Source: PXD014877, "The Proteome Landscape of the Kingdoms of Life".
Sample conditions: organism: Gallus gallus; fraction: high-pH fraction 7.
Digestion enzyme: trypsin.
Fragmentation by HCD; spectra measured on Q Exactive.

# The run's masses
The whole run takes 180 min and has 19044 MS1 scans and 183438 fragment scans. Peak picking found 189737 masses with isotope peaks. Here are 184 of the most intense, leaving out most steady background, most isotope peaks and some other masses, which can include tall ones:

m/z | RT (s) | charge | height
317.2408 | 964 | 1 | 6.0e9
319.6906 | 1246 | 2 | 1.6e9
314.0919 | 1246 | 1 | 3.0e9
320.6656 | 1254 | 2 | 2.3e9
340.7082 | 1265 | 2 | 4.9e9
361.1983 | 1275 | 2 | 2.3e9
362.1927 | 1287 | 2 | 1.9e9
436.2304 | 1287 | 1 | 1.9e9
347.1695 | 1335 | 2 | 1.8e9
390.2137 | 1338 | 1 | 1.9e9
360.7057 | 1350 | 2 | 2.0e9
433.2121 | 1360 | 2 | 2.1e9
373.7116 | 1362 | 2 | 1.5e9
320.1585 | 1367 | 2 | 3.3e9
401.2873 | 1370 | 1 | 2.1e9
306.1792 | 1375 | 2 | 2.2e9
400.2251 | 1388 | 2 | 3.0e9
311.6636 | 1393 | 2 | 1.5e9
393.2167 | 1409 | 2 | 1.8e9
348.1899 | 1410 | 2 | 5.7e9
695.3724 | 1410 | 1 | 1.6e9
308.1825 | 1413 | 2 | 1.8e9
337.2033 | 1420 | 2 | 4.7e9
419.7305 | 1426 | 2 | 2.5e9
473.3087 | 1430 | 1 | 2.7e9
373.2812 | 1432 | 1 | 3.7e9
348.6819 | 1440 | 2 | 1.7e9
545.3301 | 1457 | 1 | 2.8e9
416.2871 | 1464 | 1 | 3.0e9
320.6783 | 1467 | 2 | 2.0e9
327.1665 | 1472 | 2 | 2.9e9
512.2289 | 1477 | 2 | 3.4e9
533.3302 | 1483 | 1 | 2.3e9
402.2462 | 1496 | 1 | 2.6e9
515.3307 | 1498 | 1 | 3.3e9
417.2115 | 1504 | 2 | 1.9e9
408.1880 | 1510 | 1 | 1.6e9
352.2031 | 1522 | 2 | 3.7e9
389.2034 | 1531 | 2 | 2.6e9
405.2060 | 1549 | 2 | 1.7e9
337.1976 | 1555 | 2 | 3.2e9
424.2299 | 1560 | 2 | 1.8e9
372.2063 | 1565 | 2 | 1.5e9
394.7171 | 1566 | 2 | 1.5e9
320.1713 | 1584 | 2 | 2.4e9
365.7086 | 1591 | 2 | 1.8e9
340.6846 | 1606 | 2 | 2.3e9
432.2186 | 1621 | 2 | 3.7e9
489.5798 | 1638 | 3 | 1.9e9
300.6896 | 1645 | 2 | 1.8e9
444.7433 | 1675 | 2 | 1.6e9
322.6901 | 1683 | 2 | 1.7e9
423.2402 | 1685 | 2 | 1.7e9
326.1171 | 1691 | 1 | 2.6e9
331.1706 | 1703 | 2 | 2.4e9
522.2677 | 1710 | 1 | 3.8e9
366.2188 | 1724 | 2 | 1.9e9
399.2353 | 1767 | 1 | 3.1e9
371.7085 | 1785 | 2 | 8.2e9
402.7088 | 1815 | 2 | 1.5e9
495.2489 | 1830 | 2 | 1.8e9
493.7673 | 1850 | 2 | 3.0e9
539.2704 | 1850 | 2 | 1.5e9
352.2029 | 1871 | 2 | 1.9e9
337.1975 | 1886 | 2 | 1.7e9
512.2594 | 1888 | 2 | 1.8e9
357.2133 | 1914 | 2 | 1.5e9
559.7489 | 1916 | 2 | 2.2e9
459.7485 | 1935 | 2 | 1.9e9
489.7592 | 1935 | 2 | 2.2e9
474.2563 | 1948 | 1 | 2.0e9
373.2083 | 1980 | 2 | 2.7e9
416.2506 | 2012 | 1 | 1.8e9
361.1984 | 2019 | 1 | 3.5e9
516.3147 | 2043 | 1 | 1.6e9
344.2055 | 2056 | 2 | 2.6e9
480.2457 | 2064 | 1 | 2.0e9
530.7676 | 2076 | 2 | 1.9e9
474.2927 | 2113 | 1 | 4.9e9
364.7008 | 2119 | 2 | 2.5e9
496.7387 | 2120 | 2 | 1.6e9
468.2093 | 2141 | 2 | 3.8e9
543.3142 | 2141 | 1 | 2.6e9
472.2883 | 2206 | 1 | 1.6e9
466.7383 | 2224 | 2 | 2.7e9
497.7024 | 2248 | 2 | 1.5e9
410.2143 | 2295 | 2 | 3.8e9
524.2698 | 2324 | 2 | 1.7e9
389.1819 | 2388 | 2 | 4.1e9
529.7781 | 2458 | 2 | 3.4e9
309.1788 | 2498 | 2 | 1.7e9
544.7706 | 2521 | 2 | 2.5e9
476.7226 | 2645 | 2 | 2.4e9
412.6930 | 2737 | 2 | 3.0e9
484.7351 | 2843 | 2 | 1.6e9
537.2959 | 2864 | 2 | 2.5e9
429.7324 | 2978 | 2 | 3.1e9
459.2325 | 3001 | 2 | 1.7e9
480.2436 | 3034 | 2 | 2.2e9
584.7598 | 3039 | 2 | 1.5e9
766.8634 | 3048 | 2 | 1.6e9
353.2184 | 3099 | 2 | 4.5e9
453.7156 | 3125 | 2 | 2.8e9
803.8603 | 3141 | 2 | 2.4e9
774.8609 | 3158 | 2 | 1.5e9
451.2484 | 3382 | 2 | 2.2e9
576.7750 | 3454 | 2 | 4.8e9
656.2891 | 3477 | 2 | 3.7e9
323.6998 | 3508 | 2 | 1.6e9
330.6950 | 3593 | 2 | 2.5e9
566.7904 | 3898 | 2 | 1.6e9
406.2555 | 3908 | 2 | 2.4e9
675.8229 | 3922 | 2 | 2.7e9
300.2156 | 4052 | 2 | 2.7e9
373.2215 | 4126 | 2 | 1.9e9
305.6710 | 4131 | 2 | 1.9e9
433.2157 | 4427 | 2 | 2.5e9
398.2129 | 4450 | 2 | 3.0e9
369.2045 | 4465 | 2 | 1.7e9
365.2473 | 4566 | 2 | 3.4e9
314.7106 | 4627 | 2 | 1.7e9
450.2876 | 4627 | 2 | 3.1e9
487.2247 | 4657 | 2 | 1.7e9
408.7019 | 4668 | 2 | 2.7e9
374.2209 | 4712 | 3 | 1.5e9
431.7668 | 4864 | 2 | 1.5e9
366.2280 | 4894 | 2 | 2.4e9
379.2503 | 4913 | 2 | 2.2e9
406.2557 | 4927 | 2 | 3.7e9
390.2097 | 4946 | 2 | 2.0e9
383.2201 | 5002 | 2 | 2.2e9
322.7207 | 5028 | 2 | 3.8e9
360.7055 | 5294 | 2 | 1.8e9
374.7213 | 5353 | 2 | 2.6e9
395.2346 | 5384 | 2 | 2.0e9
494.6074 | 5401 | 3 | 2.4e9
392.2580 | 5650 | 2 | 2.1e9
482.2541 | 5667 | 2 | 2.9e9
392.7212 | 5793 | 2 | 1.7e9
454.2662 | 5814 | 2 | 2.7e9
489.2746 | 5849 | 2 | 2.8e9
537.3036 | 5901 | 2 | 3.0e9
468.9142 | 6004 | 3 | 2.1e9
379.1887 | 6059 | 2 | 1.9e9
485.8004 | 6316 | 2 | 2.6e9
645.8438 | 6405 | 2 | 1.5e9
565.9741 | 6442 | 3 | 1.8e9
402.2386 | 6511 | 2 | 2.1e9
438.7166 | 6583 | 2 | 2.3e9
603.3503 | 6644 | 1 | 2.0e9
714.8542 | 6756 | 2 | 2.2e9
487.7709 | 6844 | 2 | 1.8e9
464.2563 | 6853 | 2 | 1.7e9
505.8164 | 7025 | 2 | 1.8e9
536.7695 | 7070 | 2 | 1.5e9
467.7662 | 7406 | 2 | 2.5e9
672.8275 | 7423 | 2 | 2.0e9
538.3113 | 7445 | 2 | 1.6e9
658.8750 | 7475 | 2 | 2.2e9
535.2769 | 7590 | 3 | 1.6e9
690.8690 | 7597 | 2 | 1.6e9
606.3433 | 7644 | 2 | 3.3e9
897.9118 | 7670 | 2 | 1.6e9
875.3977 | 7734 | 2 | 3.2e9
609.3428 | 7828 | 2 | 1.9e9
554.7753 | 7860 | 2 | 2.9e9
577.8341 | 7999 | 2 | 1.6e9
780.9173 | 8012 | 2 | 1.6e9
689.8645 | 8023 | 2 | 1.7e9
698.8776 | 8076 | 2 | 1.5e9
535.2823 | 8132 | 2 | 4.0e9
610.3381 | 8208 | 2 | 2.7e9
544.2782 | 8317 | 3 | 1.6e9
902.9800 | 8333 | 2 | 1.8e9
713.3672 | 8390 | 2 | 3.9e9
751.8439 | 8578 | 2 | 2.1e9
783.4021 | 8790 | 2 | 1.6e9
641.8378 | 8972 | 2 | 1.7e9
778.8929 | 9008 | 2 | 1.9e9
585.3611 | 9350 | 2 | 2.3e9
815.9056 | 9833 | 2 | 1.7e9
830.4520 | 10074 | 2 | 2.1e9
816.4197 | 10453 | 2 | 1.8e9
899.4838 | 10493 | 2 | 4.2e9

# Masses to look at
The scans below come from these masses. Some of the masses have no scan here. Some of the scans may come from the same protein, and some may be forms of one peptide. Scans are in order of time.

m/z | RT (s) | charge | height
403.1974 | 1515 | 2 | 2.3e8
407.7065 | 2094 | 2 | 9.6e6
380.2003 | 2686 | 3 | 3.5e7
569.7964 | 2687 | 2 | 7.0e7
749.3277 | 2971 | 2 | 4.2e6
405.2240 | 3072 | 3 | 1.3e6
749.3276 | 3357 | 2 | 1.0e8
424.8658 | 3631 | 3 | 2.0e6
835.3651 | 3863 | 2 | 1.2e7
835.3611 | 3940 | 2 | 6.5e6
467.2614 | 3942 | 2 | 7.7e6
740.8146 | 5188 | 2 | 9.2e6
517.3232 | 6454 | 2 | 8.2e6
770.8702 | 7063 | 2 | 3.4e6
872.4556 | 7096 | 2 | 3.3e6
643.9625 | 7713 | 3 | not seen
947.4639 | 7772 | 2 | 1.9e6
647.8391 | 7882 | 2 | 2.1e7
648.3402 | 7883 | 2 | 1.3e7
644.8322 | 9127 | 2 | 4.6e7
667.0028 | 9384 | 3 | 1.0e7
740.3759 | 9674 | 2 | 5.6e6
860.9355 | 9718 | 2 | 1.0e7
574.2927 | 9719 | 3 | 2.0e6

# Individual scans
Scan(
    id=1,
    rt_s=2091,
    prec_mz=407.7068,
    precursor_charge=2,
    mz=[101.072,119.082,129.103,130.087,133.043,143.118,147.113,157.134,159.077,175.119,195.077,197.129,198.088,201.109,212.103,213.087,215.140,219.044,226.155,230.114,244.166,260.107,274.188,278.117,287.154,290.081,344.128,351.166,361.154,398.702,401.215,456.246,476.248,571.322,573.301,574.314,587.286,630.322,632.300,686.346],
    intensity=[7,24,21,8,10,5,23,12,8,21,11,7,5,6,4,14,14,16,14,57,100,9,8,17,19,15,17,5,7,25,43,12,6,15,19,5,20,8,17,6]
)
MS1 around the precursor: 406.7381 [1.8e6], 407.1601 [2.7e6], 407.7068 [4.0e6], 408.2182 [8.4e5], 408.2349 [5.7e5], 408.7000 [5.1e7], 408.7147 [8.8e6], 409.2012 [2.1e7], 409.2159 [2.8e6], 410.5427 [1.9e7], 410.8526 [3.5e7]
Identified fragments: 175.119 (y1 +R); 401.215 (y3 +PE); 571.322 (y5 +GI); 686.346 (y6 +D); 101.072 (a1); 398.702 (prec-H2O^2)
Peptide matches:
1. QDGIPER, probability 40%
2. QDGLPER, probability 40%
The sequence fits with Ile and with Leu.

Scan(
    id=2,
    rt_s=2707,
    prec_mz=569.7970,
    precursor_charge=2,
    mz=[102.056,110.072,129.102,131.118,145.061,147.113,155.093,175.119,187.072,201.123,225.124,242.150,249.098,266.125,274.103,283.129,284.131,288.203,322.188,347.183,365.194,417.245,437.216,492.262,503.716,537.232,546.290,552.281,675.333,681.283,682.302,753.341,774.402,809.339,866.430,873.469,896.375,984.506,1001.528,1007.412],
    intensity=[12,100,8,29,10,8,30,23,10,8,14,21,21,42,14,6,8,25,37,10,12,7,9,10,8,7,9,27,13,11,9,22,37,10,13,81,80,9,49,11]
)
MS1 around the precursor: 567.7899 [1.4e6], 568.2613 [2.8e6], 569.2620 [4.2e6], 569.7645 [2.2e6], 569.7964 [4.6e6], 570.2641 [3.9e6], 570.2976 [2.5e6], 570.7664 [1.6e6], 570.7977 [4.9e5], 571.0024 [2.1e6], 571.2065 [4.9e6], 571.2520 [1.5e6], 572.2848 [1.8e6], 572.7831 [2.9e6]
Identified fragments: 175.119 (y1 +R); 288.203 (y2 +I); 417.245 (y3 +E); 546.290 (y4 +E); 675.333 (y5 +E); 774.402 (y6 +V); 873.469 (y7 +V); 1001.528 (y8 +Q); 266.125 (b2 +HQ); 365.194 (b3 +V); 984.506 (y8-NH3); 492.262 (y8-H2O^2); 249.098 (b2-NH3); 347.183 (b3-H2O); 102.056 (Imm-E); 110.072 (Imm-H)
Peptide matches:
1. HQVVEEEIR, probability 99%

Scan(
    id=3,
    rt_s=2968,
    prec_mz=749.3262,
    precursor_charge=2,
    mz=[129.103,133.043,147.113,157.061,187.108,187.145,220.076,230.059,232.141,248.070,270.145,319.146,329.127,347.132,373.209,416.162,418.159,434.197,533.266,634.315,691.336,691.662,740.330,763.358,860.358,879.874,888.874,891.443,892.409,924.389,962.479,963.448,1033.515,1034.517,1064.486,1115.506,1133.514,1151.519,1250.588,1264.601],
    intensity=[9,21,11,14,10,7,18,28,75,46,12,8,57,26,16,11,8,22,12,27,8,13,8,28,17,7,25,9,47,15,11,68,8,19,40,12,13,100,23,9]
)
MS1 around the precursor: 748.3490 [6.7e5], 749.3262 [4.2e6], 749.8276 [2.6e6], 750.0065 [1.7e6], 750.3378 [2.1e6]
Identified fragments: 232.141 (y2 +GR); 434.197 (y4 +SD); 533.266 (y5 +V); 634.315 (y6 +T); 763.358 (y7 +E); 892.409 (y8 +E); 963.448 (y9 +A); 1064.486 (y10 +T); 1151.519 (y11 +S); 1250.588 (y12 +V); 248.070 (b2 +C[+57.0215]S); 1133.514 (y11-H2O); 230.059 (b2-H2O); 329.127 (b3-H2O); 416.162 (b4-H2O); 133.043 (a1); 220.076 (a2); 319.146 (a3); 740.330 (prec-H2O^2); 187.108 (int(SV))
Peptide matches:
1. C[+57.0215]SVSTAEETVSDGR, probability 99%

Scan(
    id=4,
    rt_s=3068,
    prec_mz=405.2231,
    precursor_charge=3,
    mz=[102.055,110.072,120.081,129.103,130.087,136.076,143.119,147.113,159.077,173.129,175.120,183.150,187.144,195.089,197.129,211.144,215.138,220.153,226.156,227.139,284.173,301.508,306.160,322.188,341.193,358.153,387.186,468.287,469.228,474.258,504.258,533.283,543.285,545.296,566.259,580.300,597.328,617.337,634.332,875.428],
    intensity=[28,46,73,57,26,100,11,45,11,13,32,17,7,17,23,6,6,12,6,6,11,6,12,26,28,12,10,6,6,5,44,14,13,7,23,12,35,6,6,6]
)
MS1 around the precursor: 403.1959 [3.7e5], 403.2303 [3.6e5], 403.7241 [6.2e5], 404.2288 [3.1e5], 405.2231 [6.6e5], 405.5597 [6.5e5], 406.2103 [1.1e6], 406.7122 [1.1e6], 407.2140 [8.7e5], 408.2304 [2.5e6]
Identified fragments: 147.113 (y1 +K); 284.173 (y2 +H); 341.193 (y3 +G); 504.258 (y4 +Y); 617.337 (y5 +L); 875.428 (y7 +EE); 543.285 (y9^2 +PL); 226.156 (b2 +KP); 468.287 (b4 +LE); 597.328 (b5 +E); 129.103 (y1-H2O); 130.087 (y1-NH3); 580.300 (b5-NH3); 183.150 (int(PL-CO)); 195.089 (int(GH)); 211.144 (int(PL)); 358.153 (int(YGH)); 469.228 (int(PLEE)); 102.055 (Imm-E); 110.072 (Imm-H); 136.076 (Imm-Y)
Peptide matches:
1. KPLEELYGHK, probability 99%

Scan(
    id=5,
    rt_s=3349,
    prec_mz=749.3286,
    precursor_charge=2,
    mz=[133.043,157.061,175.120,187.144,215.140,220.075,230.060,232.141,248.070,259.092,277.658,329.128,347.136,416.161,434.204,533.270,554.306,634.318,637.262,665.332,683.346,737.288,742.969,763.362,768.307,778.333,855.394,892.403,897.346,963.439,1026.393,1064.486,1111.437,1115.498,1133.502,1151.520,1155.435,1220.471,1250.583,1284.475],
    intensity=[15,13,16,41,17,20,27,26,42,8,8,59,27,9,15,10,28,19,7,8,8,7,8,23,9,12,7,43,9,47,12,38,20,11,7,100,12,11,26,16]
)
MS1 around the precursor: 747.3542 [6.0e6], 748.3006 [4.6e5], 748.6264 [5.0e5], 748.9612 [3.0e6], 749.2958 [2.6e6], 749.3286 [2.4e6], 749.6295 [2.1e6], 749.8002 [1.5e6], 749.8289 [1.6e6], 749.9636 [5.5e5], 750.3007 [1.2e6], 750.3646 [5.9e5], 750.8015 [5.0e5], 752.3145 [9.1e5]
Same precursor as scan 3, but 6 min later. Recurring here: scan 3's y5, y6, y7, y8, y9, y10, y11 and y12.
Identified fragments: 175.120 (y1 +R); 232.141 (y2 +G); 434.204 (y4 +SD); 533.270 (y5 +V); 634.318 (y6 +T); 763.362 (y7 +E); 892.403 (y8 +E); 963.439 (y9 +A); 1064.486 (y10 +T); 1151.520 (y11 +S); 1250.583 (y12 +V); 248.070 (b2 +C[+57.0215]S); 347.136 (b3 +V); 1133.502 (y11-H2O); 230.060 (b2-H2O); 329.128 (b3-H2O); 416.161 (b4-H2O); 133.043 (a1); 220.075 (a2); 259.092 (int(EE))
Peptide matches:
1. C[+57.0215]SVSTAEETVSDGR, probability 99%

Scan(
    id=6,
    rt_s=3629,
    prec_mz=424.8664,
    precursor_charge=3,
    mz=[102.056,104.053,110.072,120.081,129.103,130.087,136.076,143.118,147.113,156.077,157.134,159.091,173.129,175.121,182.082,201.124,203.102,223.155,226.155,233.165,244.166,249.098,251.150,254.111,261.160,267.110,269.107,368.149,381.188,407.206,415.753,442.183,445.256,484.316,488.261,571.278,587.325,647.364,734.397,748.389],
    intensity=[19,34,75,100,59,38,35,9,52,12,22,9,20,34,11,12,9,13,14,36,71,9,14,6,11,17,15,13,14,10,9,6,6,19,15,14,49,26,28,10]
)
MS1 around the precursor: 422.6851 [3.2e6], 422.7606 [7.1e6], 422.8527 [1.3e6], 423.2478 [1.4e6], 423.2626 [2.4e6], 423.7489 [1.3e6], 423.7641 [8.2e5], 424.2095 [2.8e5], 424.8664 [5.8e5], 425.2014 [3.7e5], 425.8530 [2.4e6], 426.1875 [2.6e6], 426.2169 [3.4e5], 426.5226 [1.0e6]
Identified fragments: 147.113 (y1 +K); 244.166 (y2 +P); 571.278 (y9^2); 381.188 (y9^3); 269.107 (b2 +MH); 368.149 (b6^2); 129.103 (y1-H2O); 130.087 (y1-NH3); 226.155 (y2-H2O); 249.098 (int(HE-H2O)); 267.110 (int(HE)); 102.056 (Imm-E); 104.053 (Imm-M); 110.072 (Imm-H); 120.081 (Imm-F)
Peptide matches:
1. MHEHAEFFPK, probability 99%

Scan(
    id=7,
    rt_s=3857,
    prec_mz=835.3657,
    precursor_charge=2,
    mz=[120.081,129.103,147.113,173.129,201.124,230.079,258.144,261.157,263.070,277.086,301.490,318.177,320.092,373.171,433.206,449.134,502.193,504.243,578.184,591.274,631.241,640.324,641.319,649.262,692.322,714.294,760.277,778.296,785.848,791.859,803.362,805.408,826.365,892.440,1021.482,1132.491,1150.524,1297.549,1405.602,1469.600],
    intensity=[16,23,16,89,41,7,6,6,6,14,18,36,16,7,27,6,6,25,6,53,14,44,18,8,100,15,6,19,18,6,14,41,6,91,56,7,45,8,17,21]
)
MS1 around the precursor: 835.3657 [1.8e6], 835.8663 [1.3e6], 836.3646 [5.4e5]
Identified fragments: 147.113 (y1 +K); 261.157 (y2 +N); 318.177 (y3 +G); 433.206 (y4 +D); 504.243 (y5 +A); 591.274 (y6 +S); 692.322 (y7 +T); 805.408 (y8 +I); 892.440 (y9 +S); 1021.482 (y10 +E); 1150.524 (y11 +E); 1297.549 (y12 +M[+15.9949]); 1469.600 (y14 +GD); 791.859 (y15^2 +L); 201.124 (b2 +SL); 258.144 (b3 +G); 373.171 (b4 +D); 778.296 (b7 +M[+15.9949]EE); 129.103 (y1-H2O); 1405.602 (y14-CH4SO); 502.193 (b5-H2O); 631.241 (b6-H2O); 714.294 (b7-CH4SO); 760.277 (b7-H2O); 173.129 (a2); 803.362 (prec-CH4SO^2); 826.365 (prec-H2O^2); 263.070 (int(DM[+15.9949])); 277.086 (int(M[+15.9949]E)); 320.092 (int(GDM[+15.9949])); 449.134 (int(GDM[+15.9949]E))
Peptide matches:
1. SLGDM[+15.9949]EESITSADGNK, probability 99%

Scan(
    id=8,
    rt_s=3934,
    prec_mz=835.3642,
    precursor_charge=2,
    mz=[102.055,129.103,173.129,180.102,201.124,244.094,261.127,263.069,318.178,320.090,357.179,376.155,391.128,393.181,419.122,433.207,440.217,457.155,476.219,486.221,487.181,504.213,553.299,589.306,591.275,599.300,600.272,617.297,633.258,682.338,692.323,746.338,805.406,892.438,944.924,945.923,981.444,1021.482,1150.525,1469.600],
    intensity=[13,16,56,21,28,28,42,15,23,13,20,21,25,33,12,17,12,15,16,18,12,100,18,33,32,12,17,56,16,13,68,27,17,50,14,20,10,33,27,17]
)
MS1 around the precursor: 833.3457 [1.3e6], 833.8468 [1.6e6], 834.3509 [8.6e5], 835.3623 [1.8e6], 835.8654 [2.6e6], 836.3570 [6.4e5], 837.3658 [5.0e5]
Same precursor as scan 7. Shared peaks include scan 7's y4, y6, y7, y8, y9, y10, y11 and y14.
Identified fragments: 318.178 (y3 +GNK); 433.207 (y4 +D); 591.275 (y6 +SA); 692.323 (y7 +T); 805.406 (y8 +I); 892.438 (y9 +S); 1021.482 (y10 +E); 1150.525 (y11 +E); 1469.600 (y14 +GDM[+15.9949]); 201.124 (b2 +SL); 129.103 (y1-H2O); 173.129 (a2); 244.094 (int(ADG)); 320.090 (int(GDM[+15.9949])); 102.055 (Imm-E)
Peptide matches:
1. SLGDM[+15.9949]EESITSADGNK, probability 99%

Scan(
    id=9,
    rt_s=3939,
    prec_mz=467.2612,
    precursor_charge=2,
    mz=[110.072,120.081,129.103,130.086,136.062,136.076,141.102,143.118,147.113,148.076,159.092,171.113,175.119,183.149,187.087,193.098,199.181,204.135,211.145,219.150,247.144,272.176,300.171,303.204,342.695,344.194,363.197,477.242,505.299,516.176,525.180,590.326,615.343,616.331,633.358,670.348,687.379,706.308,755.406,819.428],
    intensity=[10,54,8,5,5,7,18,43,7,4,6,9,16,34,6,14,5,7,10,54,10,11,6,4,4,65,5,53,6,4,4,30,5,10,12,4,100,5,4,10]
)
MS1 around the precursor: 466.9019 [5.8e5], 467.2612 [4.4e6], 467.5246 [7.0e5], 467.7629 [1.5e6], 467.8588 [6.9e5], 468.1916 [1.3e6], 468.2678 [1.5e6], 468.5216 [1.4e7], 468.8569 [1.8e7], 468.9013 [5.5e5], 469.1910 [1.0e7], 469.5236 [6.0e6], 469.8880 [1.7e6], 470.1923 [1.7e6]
Identified fragments: 175.119 (y1 +R); 363.197 (y3 +TS); 477.242 (y4 +N); 590.326 (y5 +I); 687.379 (y6 +P); 247.144 (b2 +FV); 344.194 (b3 +P); 670.348 (y6-NH3); 219.150 (a2); 183.149 (int(PI-CO)); 211.145 (int(PI)); 120.081 (Imm-F)
Peptide matches:
1. FVPINTSR, probability 98%

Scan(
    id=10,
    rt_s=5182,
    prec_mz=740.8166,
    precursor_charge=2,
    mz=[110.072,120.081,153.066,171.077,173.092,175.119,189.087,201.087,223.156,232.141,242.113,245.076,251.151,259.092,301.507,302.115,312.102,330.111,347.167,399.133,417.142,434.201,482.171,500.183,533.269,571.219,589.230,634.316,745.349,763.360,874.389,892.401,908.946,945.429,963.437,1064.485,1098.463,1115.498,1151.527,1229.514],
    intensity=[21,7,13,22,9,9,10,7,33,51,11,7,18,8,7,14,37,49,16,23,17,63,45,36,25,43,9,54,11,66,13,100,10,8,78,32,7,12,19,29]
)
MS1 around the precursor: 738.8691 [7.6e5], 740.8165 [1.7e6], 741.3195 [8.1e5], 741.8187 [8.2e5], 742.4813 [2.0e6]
Compared with scan 3, this peptide measures about 17.02 Da lighter. The peaks in common include scan 3's y4, y5, y6, y7, y8, y9, y10 and y11.
Identified fragments: 175.119 (y1 +R); 232.141 (y2 +G); 347.167 (y3 +D); 434.201 (y4 +S); 533.269 (y5 +V); 634.316 (y6 +T); 763.360 (y7 +E); 892.401 (y8 +E); 963.437 (y9 +A); 1064.485 (y10 +T); 1151.527 (y11 +S); 330.111 (b3 +C[+39.9949]SV); 417.142 (b4 +S); 589.230 (b6 +TA); 745.349 (y7-H2O); 874.389 (y8-H2O); 945.429 (y9-H2O); 312.102 (b3-H2O); 399.133 (b4-H2O); 500.183 (b5-H2O); 571.219 (b6-H2O); 302.115 (a3); 171.077 (int(ST-H2O)); 173.092 (int(TA)); 189.087 (int(ST)); 201.087 (int(AE)); 259.092 (int(EE))
Peptide matches:
1. C[+39.9949]SVSTAEETVSDGR, probability 70%

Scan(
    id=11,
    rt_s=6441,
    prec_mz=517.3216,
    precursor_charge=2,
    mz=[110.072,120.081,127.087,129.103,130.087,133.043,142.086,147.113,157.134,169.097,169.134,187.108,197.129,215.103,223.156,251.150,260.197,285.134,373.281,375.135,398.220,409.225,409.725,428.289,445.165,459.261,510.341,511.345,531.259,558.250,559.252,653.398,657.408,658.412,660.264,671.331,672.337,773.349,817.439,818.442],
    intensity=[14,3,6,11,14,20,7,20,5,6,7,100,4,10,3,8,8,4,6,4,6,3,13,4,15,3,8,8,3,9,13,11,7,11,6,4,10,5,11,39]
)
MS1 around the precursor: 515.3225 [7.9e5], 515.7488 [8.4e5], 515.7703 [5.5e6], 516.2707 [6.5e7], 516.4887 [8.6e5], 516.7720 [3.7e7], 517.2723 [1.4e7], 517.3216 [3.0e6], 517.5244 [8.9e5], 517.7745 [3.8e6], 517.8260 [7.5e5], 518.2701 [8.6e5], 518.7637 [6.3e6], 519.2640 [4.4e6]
Identified fragments: -
Peptide matches: unidentified

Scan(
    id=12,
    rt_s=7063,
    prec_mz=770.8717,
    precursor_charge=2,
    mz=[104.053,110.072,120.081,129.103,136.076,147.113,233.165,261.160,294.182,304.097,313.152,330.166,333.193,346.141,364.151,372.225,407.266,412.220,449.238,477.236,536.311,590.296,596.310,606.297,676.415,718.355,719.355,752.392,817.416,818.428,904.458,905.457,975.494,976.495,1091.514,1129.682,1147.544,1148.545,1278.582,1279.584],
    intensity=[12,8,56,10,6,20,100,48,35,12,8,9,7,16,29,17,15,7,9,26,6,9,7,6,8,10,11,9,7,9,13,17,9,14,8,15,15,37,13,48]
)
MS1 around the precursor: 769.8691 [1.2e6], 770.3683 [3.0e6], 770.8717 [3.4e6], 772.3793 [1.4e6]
Identified fragments: 147.113 (y1 +K); 333.193 (y2 +W); 590.296 (y4 +EQ); 718.355 (y5 +Q); 817.416 (y6 +V); 904.458 (y7 +S); 975.494 (y8 +A); 1147.544 (y10 +GD); 1278.582 (y11 +M); 261.160 (b2 +FI); 129.103 (y1-H2O); 233.165 (a2); 304.097 (int(MGD)); 104.053 (Imm-M); 120.081 (Imm-F); 719.355 (y5 isotope); 905.457 (y7 isotope); 976.495 (y8 isotope); 1148.545 (y10 isotope); 1279.584 (y11 isotope)
Peptide matches:
1. FIMGDASVQEQWK picked at isotope +2, probability 99%

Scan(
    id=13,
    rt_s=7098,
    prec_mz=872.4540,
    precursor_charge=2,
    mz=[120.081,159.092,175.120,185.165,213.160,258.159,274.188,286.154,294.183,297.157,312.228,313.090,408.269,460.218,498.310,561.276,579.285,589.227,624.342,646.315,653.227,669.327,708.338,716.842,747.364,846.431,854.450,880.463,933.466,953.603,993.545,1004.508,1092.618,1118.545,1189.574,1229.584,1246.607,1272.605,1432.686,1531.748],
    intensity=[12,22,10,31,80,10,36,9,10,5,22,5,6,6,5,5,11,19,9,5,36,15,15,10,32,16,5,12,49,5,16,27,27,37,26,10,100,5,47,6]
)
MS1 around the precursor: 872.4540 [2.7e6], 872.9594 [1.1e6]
Identified fragments: 175.120 (y1 +R); 274.188 (y2 +V); 646.315 (y5 +QED); 747.364 (y6 +T); 846.431 (y7 +V); 933.466 (y8 +S); 1004.508 (y9 +A); 1118.545 (y10 +N); 1189.574 (y11 +A); 1246.607 (y12 +G); 1432.686 (y13 +W); 716.842 (y13^2); 1531.748 (y14 +V); 213.160 (b2 +LV); 312.228 (b3 +V); 498.310 (b4 +W); 1229.584 (y12-NH3); 708.338 (y13-NH3^2); 880.463 (b9-H2O); 185.165 (a2); 258.159 (int(VW-CO)); 286.154 (int(VW)); 159.092 (Imm-W)
Peptide matches:
1. LVVWGANASVTQEDVR, probability 99%

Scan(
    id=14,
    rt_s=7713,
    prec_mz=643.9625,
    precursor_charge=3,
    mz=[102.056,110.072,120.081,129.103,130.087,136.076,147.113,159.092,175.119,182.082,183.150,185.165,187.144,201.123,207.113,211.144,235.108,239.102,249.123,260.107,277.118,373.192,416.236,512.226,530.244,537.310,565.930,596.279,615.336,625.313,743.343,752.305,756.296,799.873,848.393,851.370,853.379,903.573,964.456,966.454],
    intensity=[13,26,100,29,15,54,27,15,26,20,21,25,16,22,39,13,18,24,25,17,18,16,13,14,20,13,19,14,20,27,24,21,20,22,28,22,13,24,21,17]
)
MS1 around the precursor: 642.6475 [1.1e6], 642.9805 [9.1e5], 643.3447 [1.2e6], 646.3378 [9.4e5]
Identified fragments: -
Peptide matches: unknown

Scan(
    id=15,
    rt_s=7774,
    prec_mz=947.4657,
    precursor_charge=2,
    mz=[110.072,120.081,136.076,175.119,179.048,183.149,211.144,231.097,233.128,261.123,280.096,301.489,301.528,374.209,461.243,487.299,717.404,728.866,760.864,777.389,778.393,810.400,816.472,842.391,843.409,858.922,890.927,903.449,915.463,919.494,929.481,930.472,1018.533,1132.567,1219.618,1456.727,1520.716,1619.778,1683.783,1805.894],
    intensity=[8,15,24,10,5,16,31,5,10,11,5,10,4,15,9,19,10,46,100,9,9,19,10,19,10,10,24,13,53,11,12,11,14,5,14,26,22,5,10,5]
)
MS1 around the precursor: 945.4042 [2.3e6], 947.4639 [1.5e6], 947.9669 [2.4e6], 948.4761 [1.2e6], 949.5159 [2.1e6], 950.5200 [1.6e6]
Identified fragments: 175.119 (y1 +R); 487.299 (y4 +ALQ); 717.404 (y6 +MV); 816.472 (y7 +V); 1018.533 (y9 +SD); 1132.567 (y10 +N); 1219.618 (y11 +S); 1520.716 (y14 +PGM[+15.9949]); 760.864 (y14^2); 1683.783 (y15 +Y); 842.391 (y15^2); 890.927 (y16^2 +P); 211.144 (b2 +IP); 374.209 (b3 +Y); 1456.727 (y14-CH4SO); 728.866 (y14-CH4SO^2); 1619.778 (y15-CH4SO); 810.400 (y15-CH4SO^2); 858.922 (y16-CH4SO^2); 183.149 (a2); 915.463 (prec-CH4SO^2); 233.128 (int(PY-CO)); 261.123 (int(PY)); 136.076 (Imm-Y)
Peptide matches:
1. IPYPGM[+15.9949]SNSDVMVALQR, probability 99%

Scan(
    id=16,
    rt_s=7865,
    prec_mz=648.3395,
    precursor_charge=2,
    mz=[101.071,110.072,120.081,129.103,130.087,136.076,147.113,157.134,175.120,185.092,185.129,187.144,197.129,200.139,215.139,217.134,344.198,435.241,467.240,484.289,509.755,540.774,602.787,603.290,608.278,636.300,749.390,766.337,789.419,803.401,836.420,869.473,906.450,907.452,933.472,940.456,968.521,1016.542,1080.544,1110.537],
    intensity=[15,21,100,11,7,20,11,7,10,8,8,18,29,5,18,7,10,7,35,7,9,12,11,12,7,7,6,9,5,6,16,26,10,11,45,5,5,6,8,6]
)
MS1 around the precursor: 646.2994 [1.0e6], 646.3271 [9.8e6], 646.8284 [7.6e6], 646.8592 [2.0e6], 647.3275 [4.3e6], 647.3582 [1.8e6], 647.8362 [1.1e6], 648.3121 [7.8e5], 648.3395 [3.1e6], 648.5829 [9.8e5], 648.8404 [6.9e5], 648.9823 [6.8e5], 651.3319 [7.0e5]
Identified fragments: 147.113 (y1 +K); 636.300 (y5); 749.390 (y6 +I); 836.420 (y7 +S); 933.472 (y8 +P); 467.240 (y8^2); 1080.544 (y9 +F); 540.774 (y9^2); 215.139 (b2 +IT); 129.103 (y1-H2O); 130.087 (y1-NH3); 869.473 (y8-CH4SO); 435.241 (y8-CH4SO^2); 1016.542 (y9-CH4SO); 197.129 (b2-H2O); 344.198 (b3-H2O); 187.144 (a2); 185.092 (int(PS)); 120.081 (Imm-F)
Peptide matches:
1. ITFPSINDM[+15.9949]IK picked at isotope +1, probability 99%

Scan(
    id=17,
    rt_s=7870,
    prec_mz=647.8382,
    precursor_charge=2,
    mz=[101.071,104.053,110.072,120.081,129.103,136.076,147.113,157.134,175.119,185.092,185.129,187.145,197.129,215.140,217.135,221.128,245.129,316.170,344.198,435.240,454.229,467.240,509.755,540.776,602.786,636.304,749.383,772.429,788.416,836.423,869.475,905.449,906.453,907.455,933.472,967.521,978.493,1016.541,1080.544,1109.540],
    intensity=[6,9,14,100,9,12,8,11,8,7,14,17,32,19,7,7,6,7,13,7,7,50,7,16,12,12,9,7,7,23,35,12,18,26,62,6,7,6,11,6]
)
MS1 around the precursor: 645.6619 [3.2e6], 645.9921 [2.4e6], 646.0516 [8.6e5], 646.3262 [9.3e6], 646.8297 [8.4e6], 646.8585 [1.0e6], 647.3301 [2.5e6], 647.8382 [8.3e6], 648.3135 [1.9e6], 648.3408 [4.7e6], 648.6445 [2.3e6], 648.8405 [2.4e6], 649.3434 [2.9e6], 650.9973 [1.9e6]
Identified fragments: 147.113 (y1 +K); 636.304 (y5); 749.383 (y6 +I); 836.423 (y7 +S); 933.472 (y8 +P); 467.240 (y8^2); 1080.544 (y9 +F); 540.776 (y9^2); 215.140 (b2 +IT); 129.103 (y1-H2O); 869.475 (y8-CH4SO); 435.240 (y8-CH4SO^2); 1016.541 (y9-CH4SO); 197.129 (b2-H2O); 344.198 (b3-H2O); 187.145 (a2); 185.092 (int(PS)); 217.135 (int(FP-CO)); 245.129 (int(FP)); 104.053 (Imm-M); 120.081 (Imm-F)
Peptide matches:
1. ITFPSINDM[+15.9949]IK, probability 99%

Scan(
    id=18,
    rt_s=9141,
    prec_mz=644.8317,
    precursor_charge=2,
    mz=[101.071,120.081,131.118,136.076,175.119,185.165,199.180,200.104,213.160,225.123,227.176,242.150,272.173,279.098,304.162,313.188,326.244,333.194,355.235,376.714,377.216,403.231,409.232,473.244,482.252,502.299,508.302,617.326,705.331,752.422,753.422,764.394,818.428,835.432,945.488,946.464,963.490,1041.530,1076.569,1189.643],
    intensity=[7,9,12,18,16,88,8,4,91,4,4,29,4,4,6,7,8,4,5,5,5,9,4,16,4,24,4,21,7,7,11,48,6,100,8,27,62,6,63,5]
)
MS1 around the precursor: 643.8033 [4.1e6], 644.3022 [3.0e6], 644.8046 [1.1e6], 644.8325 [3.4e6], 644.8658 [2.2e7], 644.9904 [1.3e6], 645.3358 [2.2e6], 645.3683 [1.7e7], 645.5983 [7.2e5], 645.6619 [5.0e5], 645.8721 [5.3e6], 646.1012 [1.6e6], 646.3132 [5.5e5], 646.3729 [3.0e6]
Identified fragments: 333.194 (y2 +WK); 705.331 (y5 +GEW); 818.428 (y6 +L); 213.160 (b2 +VI); 185.165 (a2)
Peptide matches:
1. VIEELGEWWK, probability 90%

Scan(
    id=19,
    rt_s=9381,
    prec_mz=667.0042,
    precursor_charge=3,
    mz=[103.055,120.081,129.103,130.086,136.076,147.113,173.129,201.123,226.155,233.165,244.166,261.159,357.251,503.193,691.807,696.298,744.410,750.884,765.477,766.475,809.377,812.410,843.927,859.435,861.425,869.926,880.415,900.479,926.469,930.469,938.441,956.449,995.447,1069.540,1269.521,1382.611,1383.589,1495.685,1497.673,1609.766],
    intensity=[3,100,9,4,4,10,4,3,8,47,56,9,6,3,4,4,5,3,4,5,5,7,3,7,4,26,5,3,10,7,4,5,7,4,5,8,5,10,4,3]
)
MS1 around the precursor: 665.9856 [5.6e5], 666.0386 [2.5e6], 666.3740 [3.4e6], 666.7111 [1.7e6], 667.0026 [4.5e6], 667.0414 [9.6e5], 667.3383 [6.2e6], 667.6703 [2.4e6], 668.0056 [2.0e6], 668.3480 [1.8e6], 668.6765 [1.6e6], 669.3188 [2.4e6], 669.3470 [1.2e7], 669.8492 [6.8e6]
Identified fragments: -
Peptide matches: no reliable match

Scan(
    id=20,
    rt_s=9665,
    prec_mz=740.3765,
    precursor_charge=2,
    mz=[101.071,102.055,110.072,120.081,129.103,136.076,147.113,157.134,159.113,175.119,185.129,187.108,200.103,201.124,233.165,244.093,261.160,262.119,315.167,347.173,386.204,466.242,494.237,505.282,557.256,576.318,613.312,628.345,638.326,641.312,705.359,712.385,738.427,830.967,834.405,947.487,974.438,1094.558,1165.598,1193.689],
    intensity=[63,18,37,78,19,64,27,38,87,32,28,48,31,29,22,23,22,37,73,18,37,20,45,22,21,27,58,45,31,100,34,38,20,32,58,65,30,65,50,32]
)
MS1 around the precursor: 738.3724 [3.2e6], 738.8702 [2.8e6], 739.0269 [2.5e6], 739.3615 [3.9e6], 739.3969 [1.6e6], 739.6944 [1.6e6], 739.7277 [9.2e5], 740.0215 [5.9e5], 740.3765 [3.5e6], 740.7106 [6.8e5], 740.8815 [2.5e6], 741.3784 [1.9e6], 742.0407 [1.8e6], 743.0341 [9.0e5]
Identified fragments: 147.113 (y1 +K); 505.282 (y4 +NLM); 576.318 (y5 +A); 705.359 (y6 +E); 834.405 (y7 +E); 947.487 (y8 +L); 1094.558 (y9 +F); 1165.598 (y10 +A); 187.108 (b2 +SV); 315.167 (b3 +Q); 386.204 (b4 +A); 129.103 (y1-H2O); 638.326 (y11-H2O^2); 628.345 (b6-H2O); 159.113 (a2); 200.103 (int(QA)); 233.165 (int(FL-CO)); 261.160 (int(FL)); 347.173 (int(QAF)); 101.071 (Imm-Q); 102.055 (Imm-E); 120.081 (Imm-F)
Peptide matches:
1. SVQAFLEEANLMK, probability 99%

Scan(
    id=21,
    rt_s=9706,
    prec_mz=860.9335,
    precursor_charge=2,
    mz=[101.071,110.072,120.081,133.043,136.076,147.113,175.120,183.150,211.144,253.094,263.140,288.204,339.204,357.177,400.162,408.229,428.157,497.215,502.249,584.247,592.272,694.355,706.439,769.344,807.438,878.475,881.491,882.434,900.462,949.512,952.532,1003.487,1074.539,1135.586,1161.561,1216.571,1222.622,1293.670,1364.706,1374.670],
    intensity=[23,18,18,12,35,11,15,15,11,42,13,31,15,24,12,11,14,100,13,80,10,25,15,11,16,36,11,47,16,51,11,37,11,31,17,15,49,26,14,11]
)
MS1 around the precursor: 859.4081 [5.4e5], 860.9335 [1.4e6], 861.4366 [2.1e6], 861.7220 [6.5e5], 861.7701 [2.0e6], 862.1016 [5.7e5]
Identified fragments: 175.120 (y1 +R); 288.204 (y2 +I); 694.355 (y5 +YQD); 807.438 (y6 +I); 878.475 (y7 +A); 949.512 (y8 +A); 1135.586 (y9 +W); 1222.622 (y10 +S); 1293.670 (y11 +A); 1364.706 (y12 +A); 357.177 (b3 +LDQ); 101.071 (Imm-Q); 136.076 (Imm-Y)
Peptide matches:
1. LDQAASWAAIYQDIR, probability 99%

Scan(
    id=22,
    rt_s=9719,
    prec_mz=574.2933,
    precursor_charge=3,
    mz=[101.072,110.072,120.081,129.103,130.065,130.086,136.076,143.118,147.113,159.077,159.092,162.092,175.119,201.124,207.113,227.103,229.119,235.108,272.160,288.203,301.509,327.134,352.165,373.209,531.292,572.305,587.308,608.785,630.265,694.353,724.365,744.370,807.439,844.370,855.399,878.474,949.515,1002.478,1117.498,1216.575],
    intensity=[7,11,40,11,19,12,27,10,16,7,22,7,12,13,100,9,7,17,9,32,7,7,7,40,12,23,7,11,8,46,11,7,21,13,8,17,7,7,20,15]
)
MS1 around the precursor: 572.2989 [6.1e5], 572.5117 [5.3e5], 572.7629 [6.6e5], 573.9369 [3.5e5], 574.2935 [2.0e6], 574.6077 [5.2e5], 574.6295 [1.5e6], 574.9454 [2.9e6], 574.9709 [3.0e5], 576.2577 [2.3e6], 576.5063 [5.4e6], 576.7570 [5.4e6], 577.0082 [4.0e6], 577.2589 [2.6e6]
Same neutral mass as scan 21, in a different charge state and at about the same time. Shared peaks include that scan's y1, y2, y5, y6, y7 and y8.
Identified fragments: 175.119 (y1 +R); 288.203 (y2 +I); 531.292 (y4 +QD); 694.353 (y5 +Y); 807.439 (y6 +I); 878.474 (y7 +A); 949.515 (y8 +A); 229.119 (b2 +LD); 201.124 (a2); 101.072 (Imm-Q); 136.076 (Imm-Y); 159.092 (Imm-W)
Peptide matches:
1. LDQAASWAAIYQDIR, probability 99%

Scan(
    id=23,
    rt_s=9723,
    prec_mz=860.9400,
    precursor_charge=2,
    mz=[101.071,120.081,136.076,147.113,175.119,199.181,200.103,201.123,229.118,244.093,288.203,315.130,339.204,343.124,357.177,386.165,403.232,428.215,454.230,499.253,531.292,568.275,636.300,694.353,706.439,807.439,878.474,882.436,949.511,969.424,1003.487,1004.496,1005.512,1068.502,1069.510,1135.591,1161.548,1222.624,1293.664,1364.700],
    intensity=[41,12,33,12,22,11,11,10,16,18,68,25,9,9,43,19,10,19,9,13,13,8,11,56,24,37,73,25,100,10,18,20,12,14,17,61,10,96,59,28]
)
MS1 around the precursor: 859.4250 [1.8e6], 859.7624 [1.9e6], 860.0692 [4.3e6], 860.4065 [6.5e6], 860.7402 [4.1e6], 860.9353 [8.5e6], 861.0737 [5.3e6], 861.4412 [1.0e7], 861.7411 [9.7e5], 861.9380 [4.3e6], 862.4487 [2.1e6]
The same neutral mass as scan 22, in a different charge state and at about the same time. The peaks in common include that scan's b2, y1, y2, y4, y5, y6, y7 and y8.
Identified fragments: 175.119 (y1 +R); 288.203 (y2 +I); 403.232 (y3 +D); 531.292 (y4 +Q); 694.353 (y5 +Y); 807.439 (y6 +I); 878.474 (y7 +A); 949.511 (y8 +A); 1135.591 (y9 +W); 1222.624 (y10 +S); 1293.664 (y11 +A); 1364.700 (y12 +A); 229.118 (b2 +LD); 357.177 (b3 +Q); 428.215 (b4 +A); 499.253 (b5 +A); 568.275 (b6-H2O); 201.123 (a2); 200.103 (int(QA)); 244.093 (int(DQ)); 315.130 (int(DQA)); 386.165 (int(DQAA)); 101.071 (Imm-Q); 136.076 (Imm-Y)
Peptide matches:
1. LDQAASWAAIYQDIR, probability 99%

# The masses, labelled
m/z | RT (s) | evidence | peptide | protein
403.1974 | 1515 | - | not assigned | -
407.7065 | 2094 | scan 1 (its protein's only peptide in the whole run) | QDGIPER (only a guess) | adprs, if the peptide is right (rests on one peptide)
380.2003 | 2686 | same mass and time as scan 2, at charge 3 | HQVVEEEIR | PTPN1
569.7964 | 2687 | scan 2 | HQVVEEEIR | PTPN1
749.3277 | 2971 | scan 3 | C[+57.0215]SVSTAEETVSDGR | PTPN1
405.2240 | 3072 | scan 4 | KPLEELYGHK | BPHL
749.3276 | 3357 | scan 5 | C[+57.0215]SVSTAEETVSDGR | PTPN1
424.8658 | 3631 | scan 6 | MHEHAEFFPK | PTPN1
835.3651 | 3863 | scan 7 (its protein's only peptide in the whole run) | SLGDM[+15.9949]EESITSADGNK | FAM98B (rests on one peptide)
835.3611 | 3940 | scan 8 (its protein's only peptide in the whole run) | SLGDM[+15.9949]EESITSADGNK | FAM98B (rests on one peptide)
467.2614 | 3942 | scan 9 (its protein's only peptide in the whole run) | FVPINTSR | Arylamine N-acetyltransferase, pineal gland isozyme NAT-3 (P13914) (rests on one peptide)
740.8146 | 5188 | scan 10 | C[+39.9949]SVSTAEETVSDGR (uncertain) | PTPN1, if the peptide is right
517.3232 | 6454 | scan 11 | not assigned | -
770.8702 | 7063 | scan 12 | FIMGDASVQEQWK picked at isotope +2 | PTPN1
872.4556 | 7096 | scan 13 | LVVWGANASVTQEDVR | BPHL
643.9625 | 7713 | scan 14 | not assigned | -
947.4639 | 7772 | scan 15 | IPYPGM[+15.9949]SNSDVMVALQR | LYN
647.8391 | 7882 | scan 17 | ITFPSINDM[+15.9949]IK | LYN
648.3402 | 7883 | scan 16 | ITFPSINDM[+15.9949]IK picked at isotope +1 | LYN
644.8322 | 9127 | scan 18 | VIEELGEWWK | LYN
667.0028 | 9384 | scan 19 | not assigned | -
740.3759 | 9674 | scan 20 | SVQAFLEEANLMK | LYN
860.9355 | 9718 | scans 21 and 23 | LDQAASWAAIYQDIR | PTPN1
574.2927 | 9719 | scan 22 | LDQAASWAAIYQDIR | PTPN1

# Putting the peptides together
- Scans 2, 3, 5, 6, 12, 21, 22 and 23: 5 peptides of Tyrosine-protein phosphatase non-receptor type 1 (PTPN1, O13016). These scans cover residues 10-24, 280-292 and 324-356 of its 434 residues. Scan 10 may belong here too.
- Scans 4 and 13: 2 peptides of Biphenyl hydrolase like (BPHL, A0A8V0Y974). These scans cover residues 187-202 and 219-228 of its 319 residues.
- Scans 15, 16, 17, 18 and 20: 4 peptides of Tyrosine-protein kinase (LYN, A0A8V0XKJ7). These scans cover residues 127-136, 234-244, 318-330 and 477-493 of its 547 residues.